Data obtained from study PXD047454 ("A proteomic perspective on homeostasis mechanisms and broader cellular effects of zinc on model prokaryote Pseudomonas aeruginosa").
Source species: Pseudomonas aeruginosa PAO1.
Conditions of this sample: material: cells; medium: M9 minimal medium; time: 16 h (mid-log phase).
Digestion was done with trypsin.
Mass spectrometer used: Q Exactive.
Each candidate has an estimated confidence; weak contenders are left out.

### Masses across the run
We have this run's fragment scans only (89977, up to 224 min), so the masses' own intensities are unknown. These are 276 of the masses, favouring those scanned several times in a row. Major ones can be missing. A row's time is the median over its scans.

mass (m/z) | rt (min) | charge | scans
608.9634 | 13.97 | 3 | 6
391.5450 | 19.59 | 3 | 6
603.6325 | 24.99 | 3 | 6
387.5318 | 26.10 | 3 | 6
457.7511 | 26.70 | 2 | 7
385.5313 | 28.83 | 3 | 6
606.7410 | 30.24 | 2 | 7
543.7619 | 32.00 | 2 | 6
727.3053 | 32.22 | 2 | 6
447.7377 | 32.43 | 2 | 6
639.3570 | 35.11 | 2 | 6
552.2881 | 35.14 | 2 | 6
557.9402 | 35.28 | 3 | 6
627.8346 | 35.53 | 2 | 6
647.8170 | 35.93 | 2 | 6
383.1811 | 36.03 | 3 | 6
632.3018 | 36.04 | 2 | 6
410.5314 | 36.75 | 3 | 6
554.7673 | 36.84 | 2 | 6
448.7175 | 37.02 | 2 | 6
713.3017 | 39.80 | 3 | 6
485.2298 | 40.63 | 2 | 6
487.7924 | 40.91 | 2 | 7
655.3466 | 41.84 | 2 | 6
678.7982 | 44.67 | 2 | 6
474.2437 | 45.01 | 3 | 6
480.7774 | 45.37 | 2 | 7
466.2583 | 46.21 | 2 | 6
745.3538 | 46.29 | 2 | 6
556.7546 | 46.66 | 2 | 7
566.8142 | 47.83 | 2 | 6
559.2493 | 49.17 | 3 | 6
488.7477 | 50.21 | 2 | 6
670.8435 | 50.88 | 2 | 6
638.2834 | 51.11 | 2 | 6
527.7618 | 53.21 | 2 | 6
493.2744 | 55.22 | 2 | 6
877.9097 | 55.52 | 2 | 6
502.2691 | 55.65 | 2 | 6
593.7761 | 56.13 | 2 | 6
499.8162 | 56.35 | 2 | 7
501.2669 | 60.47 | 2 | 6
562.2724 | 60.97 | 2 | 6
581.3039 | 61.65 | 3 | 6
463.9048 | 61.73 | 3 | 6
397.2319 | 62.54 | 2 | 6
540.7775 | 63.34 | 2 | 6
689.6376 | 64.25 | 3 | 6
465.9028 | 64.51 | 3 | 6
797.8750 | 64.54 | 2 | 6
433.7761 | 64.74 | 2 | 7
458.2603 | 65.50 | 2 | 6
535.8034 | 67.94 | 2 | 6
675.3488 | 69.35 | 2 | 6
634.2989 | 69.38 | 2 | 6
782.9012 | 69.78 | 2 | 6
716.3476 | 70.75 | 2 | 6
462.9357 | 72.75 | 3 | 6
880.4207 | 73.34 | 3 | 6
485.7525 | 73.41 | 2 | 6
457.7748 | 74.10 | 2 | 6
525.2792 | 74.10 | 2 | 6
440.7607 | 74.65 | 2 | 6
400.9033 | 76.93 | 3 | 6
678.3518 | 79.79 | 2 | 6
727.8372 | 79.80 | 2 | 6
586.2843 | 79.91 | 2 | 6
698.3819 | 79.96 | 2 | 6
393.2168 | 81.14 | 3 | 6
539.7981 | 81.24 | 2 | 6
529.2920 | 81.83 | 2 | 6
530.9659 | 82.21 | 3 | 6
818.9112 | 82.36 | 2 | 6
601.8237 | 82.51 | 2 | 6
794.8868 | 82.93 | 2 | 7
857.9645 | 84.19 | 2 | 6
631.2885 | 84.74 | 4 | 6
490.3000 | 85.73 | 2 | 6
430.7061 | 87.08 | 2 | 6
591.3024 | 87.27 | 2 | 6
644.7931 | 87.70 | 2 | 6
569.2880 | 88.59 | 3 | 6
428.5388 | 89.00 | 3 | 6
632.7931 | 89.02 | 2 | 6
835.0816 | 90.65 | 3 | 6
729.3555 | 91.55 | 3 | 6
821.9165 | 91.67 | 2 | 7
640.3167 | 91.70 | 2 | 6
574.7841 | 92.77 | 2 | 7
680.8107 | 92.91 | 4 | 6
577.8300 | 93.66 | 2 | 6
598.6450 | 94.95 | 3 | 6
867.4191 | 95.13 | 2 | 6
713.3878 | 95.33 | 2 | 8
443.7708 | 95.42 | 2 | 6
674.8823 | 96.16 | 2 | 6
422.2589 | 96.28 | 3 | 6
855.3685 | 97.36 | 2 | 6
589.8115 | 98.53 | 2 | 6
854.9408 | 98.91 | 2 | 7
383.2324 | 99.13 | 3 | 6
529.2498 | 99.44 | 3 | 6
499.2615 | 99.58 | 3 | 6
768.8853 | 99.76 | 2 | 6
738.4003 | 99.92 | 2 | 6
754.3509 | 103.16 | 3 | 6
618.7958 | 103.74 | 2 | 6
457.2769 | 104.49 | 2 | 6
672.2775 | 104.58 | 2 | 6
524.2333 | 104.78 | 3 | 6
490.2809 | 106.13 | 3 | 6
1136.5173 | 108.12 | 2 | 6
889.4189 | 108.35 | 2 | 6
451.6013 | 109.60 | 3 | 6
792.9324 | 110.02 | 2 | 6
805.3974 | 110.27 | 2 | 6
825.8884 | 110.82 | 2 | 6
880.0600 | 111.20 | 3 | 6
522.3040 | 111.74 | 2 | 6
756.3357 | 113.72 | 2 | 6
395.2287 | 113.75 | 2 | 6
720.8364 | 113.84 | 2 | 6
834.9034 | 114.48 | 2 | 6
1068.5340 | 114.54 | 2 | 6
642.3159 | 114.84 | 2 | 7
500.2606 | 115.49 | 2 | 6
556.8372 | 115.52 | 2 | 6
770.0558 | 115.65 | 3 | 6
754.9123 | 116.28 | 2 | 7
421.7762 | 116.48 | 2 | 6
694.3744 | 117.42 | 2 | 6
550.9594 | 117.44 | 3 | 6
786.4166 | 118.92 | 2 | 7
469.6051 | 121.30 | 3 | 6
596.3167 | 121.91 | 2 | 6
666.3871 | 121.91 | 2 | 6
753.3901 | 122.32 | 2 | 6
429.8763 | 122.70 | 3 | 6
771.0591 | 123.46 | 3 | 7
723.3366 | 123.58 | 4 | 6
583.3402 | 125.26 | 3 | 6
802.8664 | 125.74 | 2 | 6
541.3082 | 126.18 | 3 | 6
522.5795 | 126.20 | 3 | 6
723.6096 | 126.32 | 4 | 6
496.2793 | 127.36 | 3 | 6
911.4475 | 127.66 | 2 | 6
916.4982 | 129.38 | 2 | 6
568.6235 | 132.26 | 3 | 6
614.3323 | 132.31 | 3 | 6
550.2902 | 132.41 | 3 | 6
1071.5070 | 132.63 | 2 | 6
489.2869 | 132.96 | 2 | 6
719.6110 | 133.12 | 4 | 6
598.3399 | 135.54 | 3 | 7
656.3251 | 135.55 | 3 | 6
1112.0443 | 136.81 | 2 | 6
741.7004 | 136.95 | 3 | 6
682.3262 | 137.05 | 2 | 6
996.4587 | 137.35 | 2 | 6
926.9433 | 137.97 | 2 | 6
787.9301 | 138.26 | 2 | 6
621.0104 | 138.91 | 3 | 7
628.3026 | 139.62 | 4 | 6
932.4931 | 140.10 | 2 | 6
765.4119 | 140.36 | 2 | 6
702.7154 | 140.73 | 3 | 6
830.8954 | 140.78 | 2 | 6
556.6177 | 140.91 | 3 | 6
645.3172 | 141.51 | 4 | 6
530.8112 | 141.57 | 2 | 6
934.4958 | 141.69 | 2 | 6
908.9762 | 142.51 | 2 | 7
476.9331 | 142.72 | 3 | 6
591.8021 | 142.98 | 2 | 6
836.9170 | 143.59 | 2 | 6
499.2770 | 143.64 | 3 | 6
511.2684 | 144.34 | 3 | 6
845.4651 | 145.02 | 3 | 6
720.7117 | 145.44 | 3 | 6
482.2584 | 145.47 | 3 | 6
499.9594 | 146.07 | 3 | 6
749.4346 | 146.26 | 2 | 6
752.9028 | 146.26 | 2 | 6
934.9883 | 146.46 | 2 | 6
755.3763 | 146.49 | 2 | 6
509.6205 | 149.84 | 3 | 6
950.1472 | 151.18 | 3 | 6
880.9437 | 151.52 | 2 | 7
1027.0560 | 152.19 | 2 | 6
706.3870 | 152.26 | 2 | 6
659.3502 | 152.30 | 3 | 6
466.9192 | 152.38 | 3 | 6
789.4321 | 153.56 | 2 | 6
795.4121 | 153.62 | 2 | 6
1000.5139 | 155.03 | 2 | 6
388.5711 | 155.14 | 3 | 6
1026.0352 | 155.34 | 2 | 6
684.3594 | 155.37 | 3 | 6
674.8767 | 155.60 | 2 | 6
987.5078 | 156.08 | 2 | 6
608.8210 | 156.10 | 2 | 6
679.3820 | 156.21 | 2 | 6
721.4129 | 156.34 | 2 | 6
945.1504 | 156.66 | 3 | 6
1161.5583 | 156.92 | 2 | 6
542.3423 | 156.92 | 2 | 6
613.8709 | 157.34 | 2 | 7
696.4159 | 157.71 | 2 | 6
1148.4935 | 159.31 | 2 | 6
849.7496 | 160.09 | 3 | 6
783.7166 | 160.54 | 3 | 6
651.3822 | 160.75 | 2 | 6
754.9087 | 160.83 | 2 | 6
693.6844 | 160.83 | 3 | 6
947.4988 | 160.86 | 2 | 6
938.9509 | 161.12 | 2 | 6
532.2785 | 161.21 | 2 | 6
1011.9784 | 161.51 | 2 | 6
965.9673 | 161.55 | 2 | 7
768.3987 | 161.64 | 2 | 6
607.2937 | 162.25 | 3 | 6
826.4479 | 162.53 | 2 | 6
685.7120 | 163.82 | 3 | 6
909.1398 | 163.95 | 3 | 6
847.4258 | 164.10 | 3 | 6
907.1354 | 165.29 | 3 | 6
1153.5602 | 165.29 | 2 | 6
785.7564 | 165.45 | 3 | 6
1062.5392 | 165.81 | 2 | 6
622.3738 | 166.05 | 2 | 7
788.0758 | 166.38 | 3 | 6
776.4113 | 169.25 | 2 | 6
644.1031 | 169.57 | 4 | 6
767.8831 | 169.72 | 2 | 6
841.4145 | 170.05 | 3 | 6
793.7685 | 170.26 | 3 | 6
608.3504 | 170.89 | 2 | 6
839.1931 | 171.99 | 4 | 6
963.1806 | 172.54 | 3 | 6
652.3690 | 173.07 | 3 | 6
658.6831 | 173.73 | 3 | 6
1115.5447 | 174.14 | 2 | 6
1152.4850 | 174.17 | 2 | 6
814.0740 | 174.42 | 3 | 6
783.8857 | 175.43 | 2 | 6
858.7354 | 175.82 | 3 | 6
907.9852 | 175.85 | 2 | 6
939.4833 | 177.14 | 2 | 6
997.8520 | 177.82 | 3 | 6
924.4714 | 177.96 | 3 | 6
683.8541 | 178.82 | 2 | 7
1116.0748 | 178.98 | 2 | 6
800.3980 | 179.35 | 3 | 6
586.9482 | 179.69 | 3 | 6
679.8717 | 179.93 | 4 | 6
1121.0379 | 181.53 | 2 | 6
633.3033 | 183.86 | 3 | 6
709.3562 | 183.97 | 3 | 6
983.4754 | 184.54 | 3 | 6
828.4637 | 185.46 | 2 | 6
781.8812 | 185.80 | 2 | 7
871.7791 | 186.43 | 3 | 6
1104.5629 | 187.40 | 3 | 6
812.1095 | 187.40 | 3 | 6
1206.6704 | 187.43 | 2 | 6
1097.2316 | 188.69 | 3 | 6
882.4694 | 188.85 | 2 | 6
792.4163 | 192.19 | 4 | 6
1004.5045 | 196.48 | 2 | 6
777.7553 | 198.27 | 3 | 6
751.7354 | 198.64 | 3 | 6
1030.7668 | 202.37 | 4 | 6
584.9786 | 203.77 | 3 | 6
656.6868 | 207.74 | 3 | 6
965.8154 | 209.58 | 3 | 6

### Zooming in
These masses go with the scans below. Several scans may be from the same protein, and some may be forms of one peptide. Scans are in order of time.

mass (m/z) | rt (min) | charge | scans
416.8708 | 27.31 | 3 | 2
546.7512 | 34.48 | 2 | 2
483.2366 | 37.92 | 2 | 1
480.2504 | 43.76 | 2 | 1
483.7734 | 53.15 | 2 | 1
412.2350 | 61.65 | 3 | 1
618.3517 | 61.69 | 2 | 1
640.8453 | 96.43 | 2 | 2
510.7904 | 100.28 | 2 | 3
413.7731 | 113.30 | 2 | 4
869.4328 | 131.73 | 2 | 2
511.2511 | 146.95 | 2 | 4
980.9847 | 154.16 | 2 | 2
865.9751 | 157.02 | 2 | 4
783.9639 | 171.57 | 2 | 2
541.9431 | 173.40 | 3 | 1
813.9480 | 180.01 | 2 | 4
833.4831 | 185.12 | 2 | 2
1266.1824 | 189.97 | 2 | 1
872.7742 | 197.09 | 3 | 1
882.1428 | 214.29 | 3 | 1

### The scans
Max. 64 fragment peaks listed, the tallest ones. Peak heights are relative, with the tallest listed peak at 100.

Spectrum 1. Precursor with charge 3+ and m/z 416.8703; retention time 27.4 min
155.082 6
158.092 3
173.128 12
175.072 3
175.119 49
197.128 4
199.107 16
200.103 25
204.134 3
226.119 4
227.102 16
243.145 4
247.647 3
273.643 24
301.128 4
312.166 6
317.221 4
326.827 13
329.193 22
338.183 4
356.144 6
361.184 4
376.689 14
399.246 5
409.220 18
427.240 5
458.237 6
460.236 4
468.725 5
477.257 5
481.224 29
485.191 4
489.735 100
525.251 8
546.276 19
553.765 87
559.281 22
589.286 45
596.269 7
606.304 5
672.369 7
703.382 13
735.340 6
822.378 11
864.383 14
Peak assignments:
mz,ion
489.735,y7++
553.765,y9++
175.119,y1
589.286,y10++
481.224,y7-NH3++
200.103,b3
199.107,int(PE-CO)
227.102,int(PE)
864.383,y6-NH3
376.689,y5++
525.251,y8++
735.340,y5-NH3
356.144,int(PEE)
312.166,y4++
477.257,y3-NH3
606.304,y4-NH3
485.191,int(PEEE)
226.119,int(GAP)
247.647,y3++
158.092,y1-NH3
Assignment: AAGAPEEEYRR (0.99)

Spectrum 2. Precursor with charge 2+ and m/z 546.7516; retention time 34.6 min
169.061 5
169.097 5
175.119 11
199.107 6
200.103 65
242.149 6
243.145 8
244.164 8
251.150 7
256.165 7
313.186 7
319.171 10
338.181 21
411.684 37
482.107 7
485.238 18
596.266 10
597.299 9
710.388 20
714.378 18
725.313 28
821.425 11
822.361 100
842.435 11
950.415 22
Against scan 1, this peptide measures about 156.10 Da lighter. Shared peaks include scan 1's b3 and y1. Shifted by that mass, divided by the ion's charge: that scan's y7++ to 411.684 (y6++ here).
Peak assignments:
mz,ion
822.361,y6
200.103,b3
411.684,y6++
725.313,y5
950.415,y8
338.181,y2
175.119,y1
596.266,y4
169.097,int(AP)
Assignment: AAGAPEEEYR (0.99)

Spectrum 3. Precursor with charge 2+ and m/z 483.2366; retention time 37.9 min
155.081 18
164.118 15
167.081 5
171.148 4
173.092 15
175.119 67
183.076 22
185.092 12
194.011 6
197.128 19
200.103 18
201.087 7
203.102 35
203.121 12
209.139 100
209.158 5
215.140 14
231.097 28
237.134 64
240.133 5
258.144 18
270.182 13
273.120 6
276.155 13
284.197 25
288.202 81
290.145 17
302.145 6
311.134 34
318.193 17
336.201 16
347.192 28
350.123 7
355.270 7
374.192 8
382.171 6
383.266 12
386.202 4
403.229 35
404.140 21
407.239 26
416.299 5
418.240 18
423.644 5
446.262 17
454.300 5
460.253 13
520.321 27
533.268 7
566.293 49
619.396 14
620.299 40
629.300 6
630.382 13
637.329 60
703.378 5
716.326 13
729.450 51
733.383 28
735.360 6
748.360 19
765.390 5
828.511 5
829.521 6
Peak assignments:
mz,ion
175.119,y1
637.329,y5
566.293,y4
620.299,y5-NH3
403.229,y3
311.134,b3-H2O
183.076,b2-H2O
748.360,y6-NH3
290.145,y2
173.092,a2
374.192,y6-H2O++
201.087,b2
273.120,y2-NH3
382.171,b4-H2O
765.390,y6
386.202,y3-NH3
Assignment: EAQAYIDR (0.99)
Further peaks fit a co-eluting peptide: HVVAIVAEK, 2+, precursor 483.29. Ions: b2 237.134, y2 276.155, b3 336.201, y3 347.192, b4 407.239, y4 446.262, b5 520.321, b6 619.396, y6 630.382, y7 729.450

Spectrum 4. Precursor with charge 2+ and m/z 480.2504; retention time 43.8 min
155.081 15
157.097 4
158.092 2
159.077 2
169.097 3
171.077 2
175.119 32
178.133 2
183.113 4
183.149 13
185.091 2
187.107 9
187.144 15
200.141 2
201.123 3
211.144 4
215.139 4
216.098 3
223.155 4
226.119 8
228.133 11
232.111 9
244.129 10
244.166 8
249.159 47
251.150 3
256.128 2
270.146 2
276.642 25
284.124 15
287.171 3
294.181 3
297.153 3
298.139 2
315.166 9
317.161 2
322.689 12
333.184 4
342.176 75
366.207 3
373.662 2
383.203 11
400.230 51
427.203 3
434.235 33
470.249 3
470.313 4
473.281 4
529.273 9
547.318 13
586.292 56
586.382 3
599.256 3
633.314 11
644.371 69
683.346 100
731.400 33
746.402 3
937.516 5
Peak assignments:
mz,ion
683.346,y6
342.176,y6++
586.292,y5
400.230,y3
249.159,a2
175.119,y1
284.124,int(PGE)
155.081,int(PG)
383.203,y3-NH3
529.273,y4
226.119,int(PQ)
158.092,y1-NH3
Assignment: LYPGEPQR (0.95)
Further peaks fit a co-eluting peptide: AGVSPITASR, 2+, precursor 479.77. Ions: b3 228.133, b4 315.166, y4 434.235, y5 547.318, y6 644.371, y7 731.400

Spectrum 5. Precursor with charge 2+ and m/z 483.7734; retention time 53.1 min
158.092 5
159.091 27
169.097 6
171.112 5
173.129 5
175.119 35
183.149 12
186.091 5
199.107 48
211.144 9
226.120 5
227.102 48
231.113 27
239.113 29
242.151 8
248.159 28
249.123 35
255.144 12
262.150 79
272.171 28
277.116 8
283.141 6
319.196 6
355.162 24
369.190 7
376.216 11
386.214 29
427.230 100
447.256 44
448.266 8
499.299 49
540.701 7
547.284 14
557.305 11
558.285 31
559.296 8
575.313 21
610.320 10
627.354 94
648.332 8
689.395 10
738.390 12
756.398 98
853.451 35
Peak assignments:
mz,ion
427.230,y7++
756.398,y6
627.354,y5
499.299,y4
227.102,int(PE)
199.107,int(PE-CO)
853.451,y7
175.119,y1
386.214,y3
272.171,y2
355.162,int(PEQ)
255.144,y2-NH3
183.149,a2
738.390,y6-H2O
211.144,b2
242.151,int(QI)
369.190,y3-NH3
158.092,y1-NH3
Assignment: LPEQINPR (0.99)
Further peaks fit a co-eluting peptide: EFLQAGATK, 2+, precursor 482.76. Ions: y2 248.159, b2 277.116, y3 319.196, y4 376.216, y5 447.256, y6 575.313

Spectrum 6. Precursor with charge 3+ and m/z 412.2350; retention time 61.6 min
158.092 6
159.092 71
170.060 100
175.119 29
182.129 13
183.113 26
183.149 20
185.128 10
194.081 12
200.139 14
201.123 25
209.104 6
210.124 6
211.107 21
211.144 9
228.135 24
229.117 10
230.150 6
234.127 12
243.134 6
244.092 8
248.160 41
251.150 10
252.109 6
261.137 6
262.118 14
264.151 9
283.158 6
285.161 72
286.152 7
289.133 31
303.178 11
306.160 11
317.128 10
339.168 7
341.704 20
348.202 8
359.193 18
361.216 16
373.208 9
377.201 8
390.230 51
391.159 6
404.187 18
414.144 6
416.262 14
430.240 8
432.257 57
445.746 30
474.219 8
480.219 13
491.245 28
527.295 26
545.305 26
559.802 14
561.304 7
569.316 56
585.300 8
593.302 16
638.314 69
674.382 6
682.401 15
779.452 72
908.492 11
Peak assignments:
mz,ion
779.452,y7
285.161,y5++
432.257,y4
569.316,y5
390.230,y7++
445.746,y8-H2O++
175.119,y1
228.135,b2
211.107,b2-NH3
341.704,y6++
361.216,y3
682.401,y6
200.139,a2
559.802,y10-NH3++
908.492,y8
348.202,int(PLH)
158.092,y1-NH3
210.124,b2-H2O
Assignment: VQVEPLHASVR (0.99)

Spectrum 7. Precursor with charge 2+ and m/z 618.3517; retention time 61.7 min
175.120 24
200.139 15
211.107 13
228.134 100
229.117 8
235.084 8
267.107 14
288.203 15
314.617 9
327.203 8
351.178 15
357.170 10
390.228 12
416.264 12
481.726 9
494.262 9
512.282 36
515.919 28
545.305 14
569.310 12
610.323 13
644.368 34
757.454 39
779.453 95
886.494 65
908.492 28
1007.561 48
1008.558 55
Peak assignments:
mz,ion
228.134,b2
779.453,y7
1008.558,y9 13C
1007.561,y9
908.492,y8
175.120,y1
200.139,a2
211.107,b2-NH3
390.228,y7++
569.310,y5
327.203,b3
229.117,int(VE)
Assignment: VQVEPLHASVR via the M+1 peak (0.99)

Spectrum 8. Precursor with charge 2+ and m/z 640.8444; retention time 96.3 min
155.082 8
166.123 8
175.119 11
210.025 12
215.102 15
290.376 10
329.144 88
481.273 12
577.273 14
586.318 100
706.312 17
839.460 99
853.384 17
Peak assignments:
mz,ion
586.318,y6
839.460,y9
329.144,b3
215.102,b2
155.082,int(PG)
Assignment: VDNIPGVPGVGEK (0.90)

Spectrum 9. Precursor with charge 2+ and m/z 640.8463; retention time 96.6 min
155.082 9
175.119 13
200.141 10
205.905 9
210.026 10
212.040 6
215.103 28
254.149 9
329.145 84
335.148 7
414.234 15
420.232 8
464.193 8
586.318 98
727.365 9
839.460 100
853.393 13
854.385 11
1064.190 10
The same precursor as scan 8 and at about the same time. Shared peaks include scan 8's b2, b3, y6 and y9.
Peak assignments:
mz,ion
839.460,y9
586.318,y6
329.145,b3
215.103,b2
414.234,y4-H2O
254.149,int(PGV)
155.082,int(PG)
420.232,y9++
Assignment: VDNIPGVPGVGEK (0.90)

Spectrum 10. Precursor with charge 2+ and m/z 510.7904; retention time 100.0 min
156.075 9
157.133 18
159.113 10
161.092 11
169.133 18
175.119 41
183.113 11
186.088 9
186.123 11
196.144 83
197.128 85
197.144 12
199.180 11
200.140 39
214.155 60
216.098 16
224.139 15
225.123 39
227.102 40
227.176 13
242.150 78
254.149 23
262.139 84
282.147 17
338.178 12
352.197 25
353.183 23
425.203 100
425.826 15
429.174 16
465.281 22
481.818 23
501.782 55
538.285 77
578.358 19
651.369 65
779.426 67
Peak assignments:
mz,ion
425.203,y3
262.139,y2
242.150,b2
538.285,y4
779.426,y7
651.369,y5
214.155,a2
501.782,prec-H2O++
225.123,b2-NH3
352.197,b4-H2O
353.183,b4-NH3
465.281,b5-H2O
578.358,b6-H2O
282.147,b3-NH3
224.139,b2-H2O
227.176,int(IL)
199.180,int(IL-CO)
Assignment: QLGAILYDK (0.99)

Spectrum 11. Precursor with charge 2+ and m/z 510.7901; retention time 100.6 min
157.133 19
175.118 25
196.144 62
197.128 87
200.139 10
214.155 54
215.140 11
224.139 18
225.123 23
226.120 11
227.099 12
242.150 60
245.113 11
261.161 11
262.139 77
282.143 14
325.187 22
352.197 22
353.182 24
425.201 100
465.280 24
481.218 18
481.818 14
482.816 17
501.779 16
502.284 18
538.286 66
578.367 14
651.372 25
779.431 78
The same precursor as scan 10. The peaks in common include scan 10's b2, y2, y3, y4, y5 and y7.
Peak assignments:
mz,ion
425.201,y3
779.431,y7
262.139,y2
538.286,y4
242.150,b2
214.155,a2
651.372,y5
353.182,b4-NH3
465.280,b5-H2O
225.123,b2-NH3
352.197,b4-H2O
502.284,prec-H2O++ 13C
224.139,b2-H2O
501.779,prec-H2O++
578.367,b6-H2O
282.143,b3-NH3
245.113,y2-NH3
Assignment: QLGAILYDK (0.99)

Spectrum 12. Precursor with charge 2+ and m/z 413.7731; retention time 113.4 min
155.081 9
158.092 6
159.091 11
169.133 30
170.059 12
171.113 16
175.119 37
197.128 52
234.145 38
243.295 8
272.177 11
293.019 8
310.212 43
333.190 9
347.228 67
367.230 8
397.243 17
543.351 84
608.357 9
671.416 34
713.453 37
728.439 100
Peak assignments:
mz,ion
543.351,y5
347.228,y3
310.212,int(LPV)
234.145,y2
713.453,y7
397.243,int(PVLS)
171.113,b2
272.177,y5++
Assignment: LGLPVLSK (0.99)

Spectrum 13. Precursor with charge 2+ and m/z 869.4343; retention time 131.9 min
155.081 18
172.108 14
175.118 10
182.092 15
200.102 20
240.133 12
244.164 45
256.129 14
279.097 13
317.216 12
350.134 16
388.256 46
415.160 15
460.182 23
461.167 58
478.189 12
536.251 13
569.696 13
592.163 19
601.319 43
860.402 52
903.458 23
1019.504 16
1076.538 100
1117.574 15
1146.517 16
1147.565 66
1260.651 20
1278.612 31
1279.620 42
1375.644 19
Peak assignments:
mz,ion
1076.538,y10
1147.565,y11
461.167,b4-NH3
860.402,prec-H2O++
244.164,y2
460.182,b4-H2O
1260.651,y12
200.102,b2
1019.504,y9
350.134,int(AYD)
182.092,b2-H2O
172.108,a2
279.097,int(YD)
478.189,b4
Assignment: QAYDLAGQEFNLGSPK (0.90)

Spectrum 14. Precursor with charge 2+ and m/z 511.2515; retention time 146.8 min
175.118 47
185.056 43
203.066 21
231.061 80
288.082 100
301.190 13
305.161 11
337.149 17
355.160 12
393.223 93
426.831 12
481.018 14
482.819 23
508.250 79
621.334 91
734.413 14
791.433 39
Peak assignments:
mz,ion
288.082,b3
393.223,y3
621.334,y5
231.061,b2
508.250,y4
175.118,y1
791.433,y7
203.066,a2
734.413,y6
305.161,y2-NH3
Assignment: DDGLLDAFR (0.99)

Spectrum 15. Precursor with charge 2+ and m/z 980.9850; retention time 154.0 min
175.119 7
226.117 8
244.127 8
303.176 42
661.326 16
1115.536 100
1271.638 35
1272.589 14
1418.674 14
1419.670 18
Peak assignments:
mz,ion
1115.536,y10
303.176,y2
1271.638,y12
1419.670,y13 13C
661.326,y6
1418.674,y13
226.117,b3-H2O
244.127,b3
175.119,y1
Assignment: ATAAEVFGVPLEDVSGDQR (0.90)

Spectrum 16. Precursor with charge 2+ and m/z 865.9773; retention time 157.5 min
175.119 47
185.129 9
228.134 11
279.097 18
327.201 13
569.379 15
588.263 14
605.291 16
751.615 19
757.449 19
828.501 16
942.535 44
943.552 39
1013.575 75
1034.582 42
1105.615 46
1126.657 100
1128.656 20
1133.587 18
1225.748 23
Peak assignments:
mz,ion
1126.657,y11
1013.575,y10
175.119,y1
942.535,y9
757.449,y7
279.097,b2
605.291,b5
828.501,y8
569.379,y5
588.263,b5-NH3
327.201,int(INV)
228.134,int(IN)
185.129,int(LA)
Assignment: YDINVLANASTPIALR (0.99)

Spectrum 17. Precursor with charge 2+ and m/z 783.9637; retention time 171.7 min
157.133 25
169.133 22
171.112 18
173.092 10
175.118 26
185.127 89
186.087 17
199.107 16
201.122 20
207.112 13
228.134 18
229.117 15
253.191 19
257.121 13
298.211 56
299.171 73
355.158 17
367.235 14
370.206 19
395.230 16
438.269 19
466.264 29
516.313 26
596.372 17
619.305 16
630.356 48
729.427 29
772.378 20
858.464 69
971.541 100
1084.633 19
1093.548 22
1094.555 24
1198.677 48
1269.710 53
Peak assignments:
mz,ion
971.541,y9
185.127,b2
299.171,int(IAN)
858.464,y8
298.211,b3
1269.710,y12
1198.677,y11
630.356,y6
466.264,b5-NH3
729.427,y7
516.313,y5
157.133,a2
201.122,int(EV-CO)
1084.633,y10
370.206,int(AIAN)
228.134,int(NL)
596.372,b6
186.087,int(AN)
229.117,int(EV)
257.121,int(GQA)
Assignment: LAIANLLEVNGQALK (0.99)

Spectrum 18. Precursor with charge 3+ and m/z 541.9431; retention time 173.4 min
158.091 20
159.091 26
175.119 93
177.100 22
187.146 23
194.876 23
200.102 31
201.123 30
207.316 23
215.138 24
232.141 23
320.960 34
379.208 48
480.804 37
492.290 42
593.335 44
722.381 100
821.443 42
Peak assignments:
mz,ion
722.381,y6
175.119,y1
379.208,y3
593.335,y5
821.443,y7
492.290,y4
200.102,b2
215.138,int(TL)
232.141,y2
158.091,y1-NH3
Assignment: AQAAEQGFVETLFGR (0.99)

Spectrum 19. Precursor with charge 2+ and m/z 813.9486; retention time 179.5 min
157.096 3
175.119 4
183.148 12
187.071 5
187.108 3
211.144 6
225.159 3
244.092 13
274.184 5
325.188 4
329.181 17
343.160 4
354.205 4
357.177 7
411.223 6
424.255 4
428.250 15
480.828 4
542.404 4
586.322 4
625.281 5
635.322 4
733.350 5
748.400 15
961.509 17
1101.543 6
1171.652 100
Peak assignments:
mz,ion
1171.652,y10
961.509,y8
748.400,y6
244.092,int(GEG)
183.148,int(LP-CO)
357.177,int(GEGL)
211.144,int(LP)
274.184,y2
187.071,int(GE)
343.160,b4
635.322,y5
586.322,y10++
424.255,int(PINV)
175.119,y1
325.188,int(PIN)
157.096,b2
Assignment: VGEGLPINVIMTEVR (0.99)

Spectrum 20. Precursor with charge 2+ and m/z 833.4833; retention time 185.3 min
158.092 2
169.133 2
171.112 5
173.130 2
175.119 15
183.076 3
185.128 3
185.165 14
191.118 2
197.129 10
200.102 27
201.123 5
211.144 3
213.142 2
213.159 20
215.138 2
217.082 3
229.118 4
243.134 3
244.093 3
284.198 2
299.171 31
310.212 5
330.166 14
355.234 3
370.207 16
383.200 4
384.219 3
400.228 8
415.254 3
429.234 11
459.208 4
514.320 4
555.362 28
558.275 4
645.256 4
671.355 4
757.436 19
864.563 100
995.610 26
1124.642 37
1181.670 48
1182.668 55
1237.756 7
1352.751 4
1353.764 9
Peak assignments:
mz,ion
864.563,y8
1124.642,y10
555.362,y5
995.610,y9
213.159,b2
175.119,y1
185.165,a2
330.166,int(LTD)
429.234,b4
197.129,int(VP)
1237.756,y11
201.123,int(DI-CO)
310.212,int(PLV)
1352.751,y12
229.118,int(DI)
671.355,b6
459.208,int(TDIE)
217.082,int(TD)
243.134,int(IE)
211.144,int(PL)
185.128,int(LA)
215.138,int(LT)
284.198,int(VLA)
169.133,int(VP-CO)
158.092,y1-NH3
Assignment: VLTDIEMPLVPVLAR (0.99)

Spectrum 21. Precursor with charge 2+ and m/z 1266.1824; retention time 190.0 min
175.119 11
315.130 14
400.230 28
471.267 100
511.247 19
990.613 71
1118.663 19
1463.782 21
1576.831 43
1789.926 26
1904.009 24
Peak assignments:
mz,ion
471.267,y4
990.613,y9
1576.831,y14
400.230,y3
1789.926,y16
1118.663,y10
511.247,b5-H2O
315.130,b3
175.119,y1
Assignment: NAELTVLNVLDDDQPPVLIAPQR via the M+1 peak (0.90)

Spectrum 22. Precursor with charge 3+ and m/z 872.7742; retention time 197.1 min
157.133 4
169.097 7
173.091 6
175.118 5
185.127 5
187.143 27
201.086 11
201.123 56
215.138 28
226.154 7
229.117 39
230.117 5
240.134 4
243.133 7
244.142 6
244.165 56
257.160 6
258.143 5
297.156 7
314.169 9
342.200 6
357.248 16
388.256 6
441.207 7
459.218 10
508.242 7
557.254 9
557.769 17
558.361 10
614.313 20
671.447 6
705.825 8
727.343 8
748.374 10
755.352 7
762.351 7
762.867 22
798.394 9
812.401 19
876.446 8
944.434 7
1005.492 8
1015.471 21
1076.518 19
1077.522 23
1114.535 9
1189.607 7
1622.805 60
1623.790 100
Peak assignments:
mz,ion
244.165,y2
1077.522,y9 13C
1015.471,b11
1076.518,y9
357.248,y3
459.218,b5
1114.535,b12
314.169,int(LAE)
557.254,int(PSTAEA)
1005.492,y8
876.446,y7
1189.607,y10
226.154,y2-H2O
944.434,b10
441.207,b5-H2O
173.091,b2
Assignment: TATGQPSTAEAVLAELAEQDFELPK (0.99)

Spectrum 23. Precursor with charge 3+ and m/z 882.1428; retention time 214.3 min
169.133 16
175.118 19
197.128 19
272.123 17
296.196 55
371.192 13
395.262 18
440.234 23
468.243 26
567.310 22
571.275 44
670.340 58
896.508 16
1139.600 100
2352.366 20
Peak assignments:
mz,ion
1139.600,y11
670.340,y6
296.196,int(PVV)
571.275,y5
468.243,b5
440.234,y4
567.310,b6
197.128,int(PV)
175.118,y1
395.262,int(PVVV)
272.123,b3
896.508,y8
169.133,int(PV-CO)
371.192,int(AVAE)
Assignment: VGDPVVVINAVAEEIGADLLVMGAHR (0.45); or VGDPVVVINAVAEELGADLLVMGAHR (0.45)
These differ only by I and L, which have the same mass.

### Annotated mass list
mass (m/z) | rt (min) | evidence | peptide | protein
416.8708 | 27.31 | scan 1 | AAGAPEEEYRR | UspA domain-containing protein (Q9HW49)
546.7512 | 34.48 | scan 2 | AAGAPEEEYR | UspA domain-containing protein (Q9HW49)
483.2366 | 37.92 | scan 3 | EAQAYIDR | polA
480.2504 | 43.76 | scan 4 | LYPGEPQR | polA
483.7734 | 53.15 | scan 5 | LPEQINPR | polA
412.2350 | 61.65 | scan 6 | VQVEPLHASVR | polA
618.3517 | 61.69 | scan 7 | VQVEPLHASVR via the M+1 peak | polA
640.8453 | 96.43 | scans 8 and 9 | VDNIPGVPGVGEK | polA
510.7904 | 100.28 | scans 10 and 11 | QLGAILYDK | polA
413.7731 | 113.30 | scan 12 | LGLPVLSK | polA
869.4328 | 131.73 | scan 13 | QAYDLAGQEFNLGSPK | polA
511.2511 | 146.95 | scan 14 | DDGLLDAFR | polA
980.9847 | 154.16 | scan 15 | ATAAEVFGVPLEDVSGDQR | polA
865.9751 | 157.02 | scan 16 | YDINVLANASTPIALR | polA
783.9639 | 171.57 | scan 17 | LAIANLLEVNGQALK | UspA domain-containing protein (Q9HW49)
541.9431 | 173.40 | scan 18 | AQAAEQGFVETLFGR | polA
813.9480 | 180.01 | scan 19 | VGEGLPINVIMTEVR | UspA domain-containing protein (Q9HW49)
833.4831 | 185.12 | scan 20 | VLTDIEMPLVPVLAR | polA
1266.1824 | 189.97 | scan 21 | NAELTVLNVLDDDQPPVLIAPQR via the M+1 peak | UspA domain-containing protein (Q9HW49)
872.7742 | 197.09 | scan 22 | TATGQPSTAEAVLAELAEQDFELPK | polA
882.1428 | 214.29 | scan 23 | VGDPVVVINAVAEEIGADLLVMGAHR (I or L uncertain) | UspA domain-containing protein (Q9HW49)

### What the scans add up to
- Scans 1, 2, 17, 19, 21 and 23: 6 peptides of UspA domain-containing protein (PA4352, Q9HW49). These scans cover residues 29-66, 79-104, 131-141 and 227-241 of its 286 residues.
- Scans 3, 4, 5, 6, 7, 8, 9, 10, 11, 12, 13, 14, 15, 16, 18, 20 and 22: 14 peptides of DNA polymerase I (polA, Q9HT80). These scans cover residues 87-97, 184-196, 263-270, 405-420, 509-523, 553-610, 629-636, 705-713, 721-739, 768-775 and 792-806 of its 913 residues.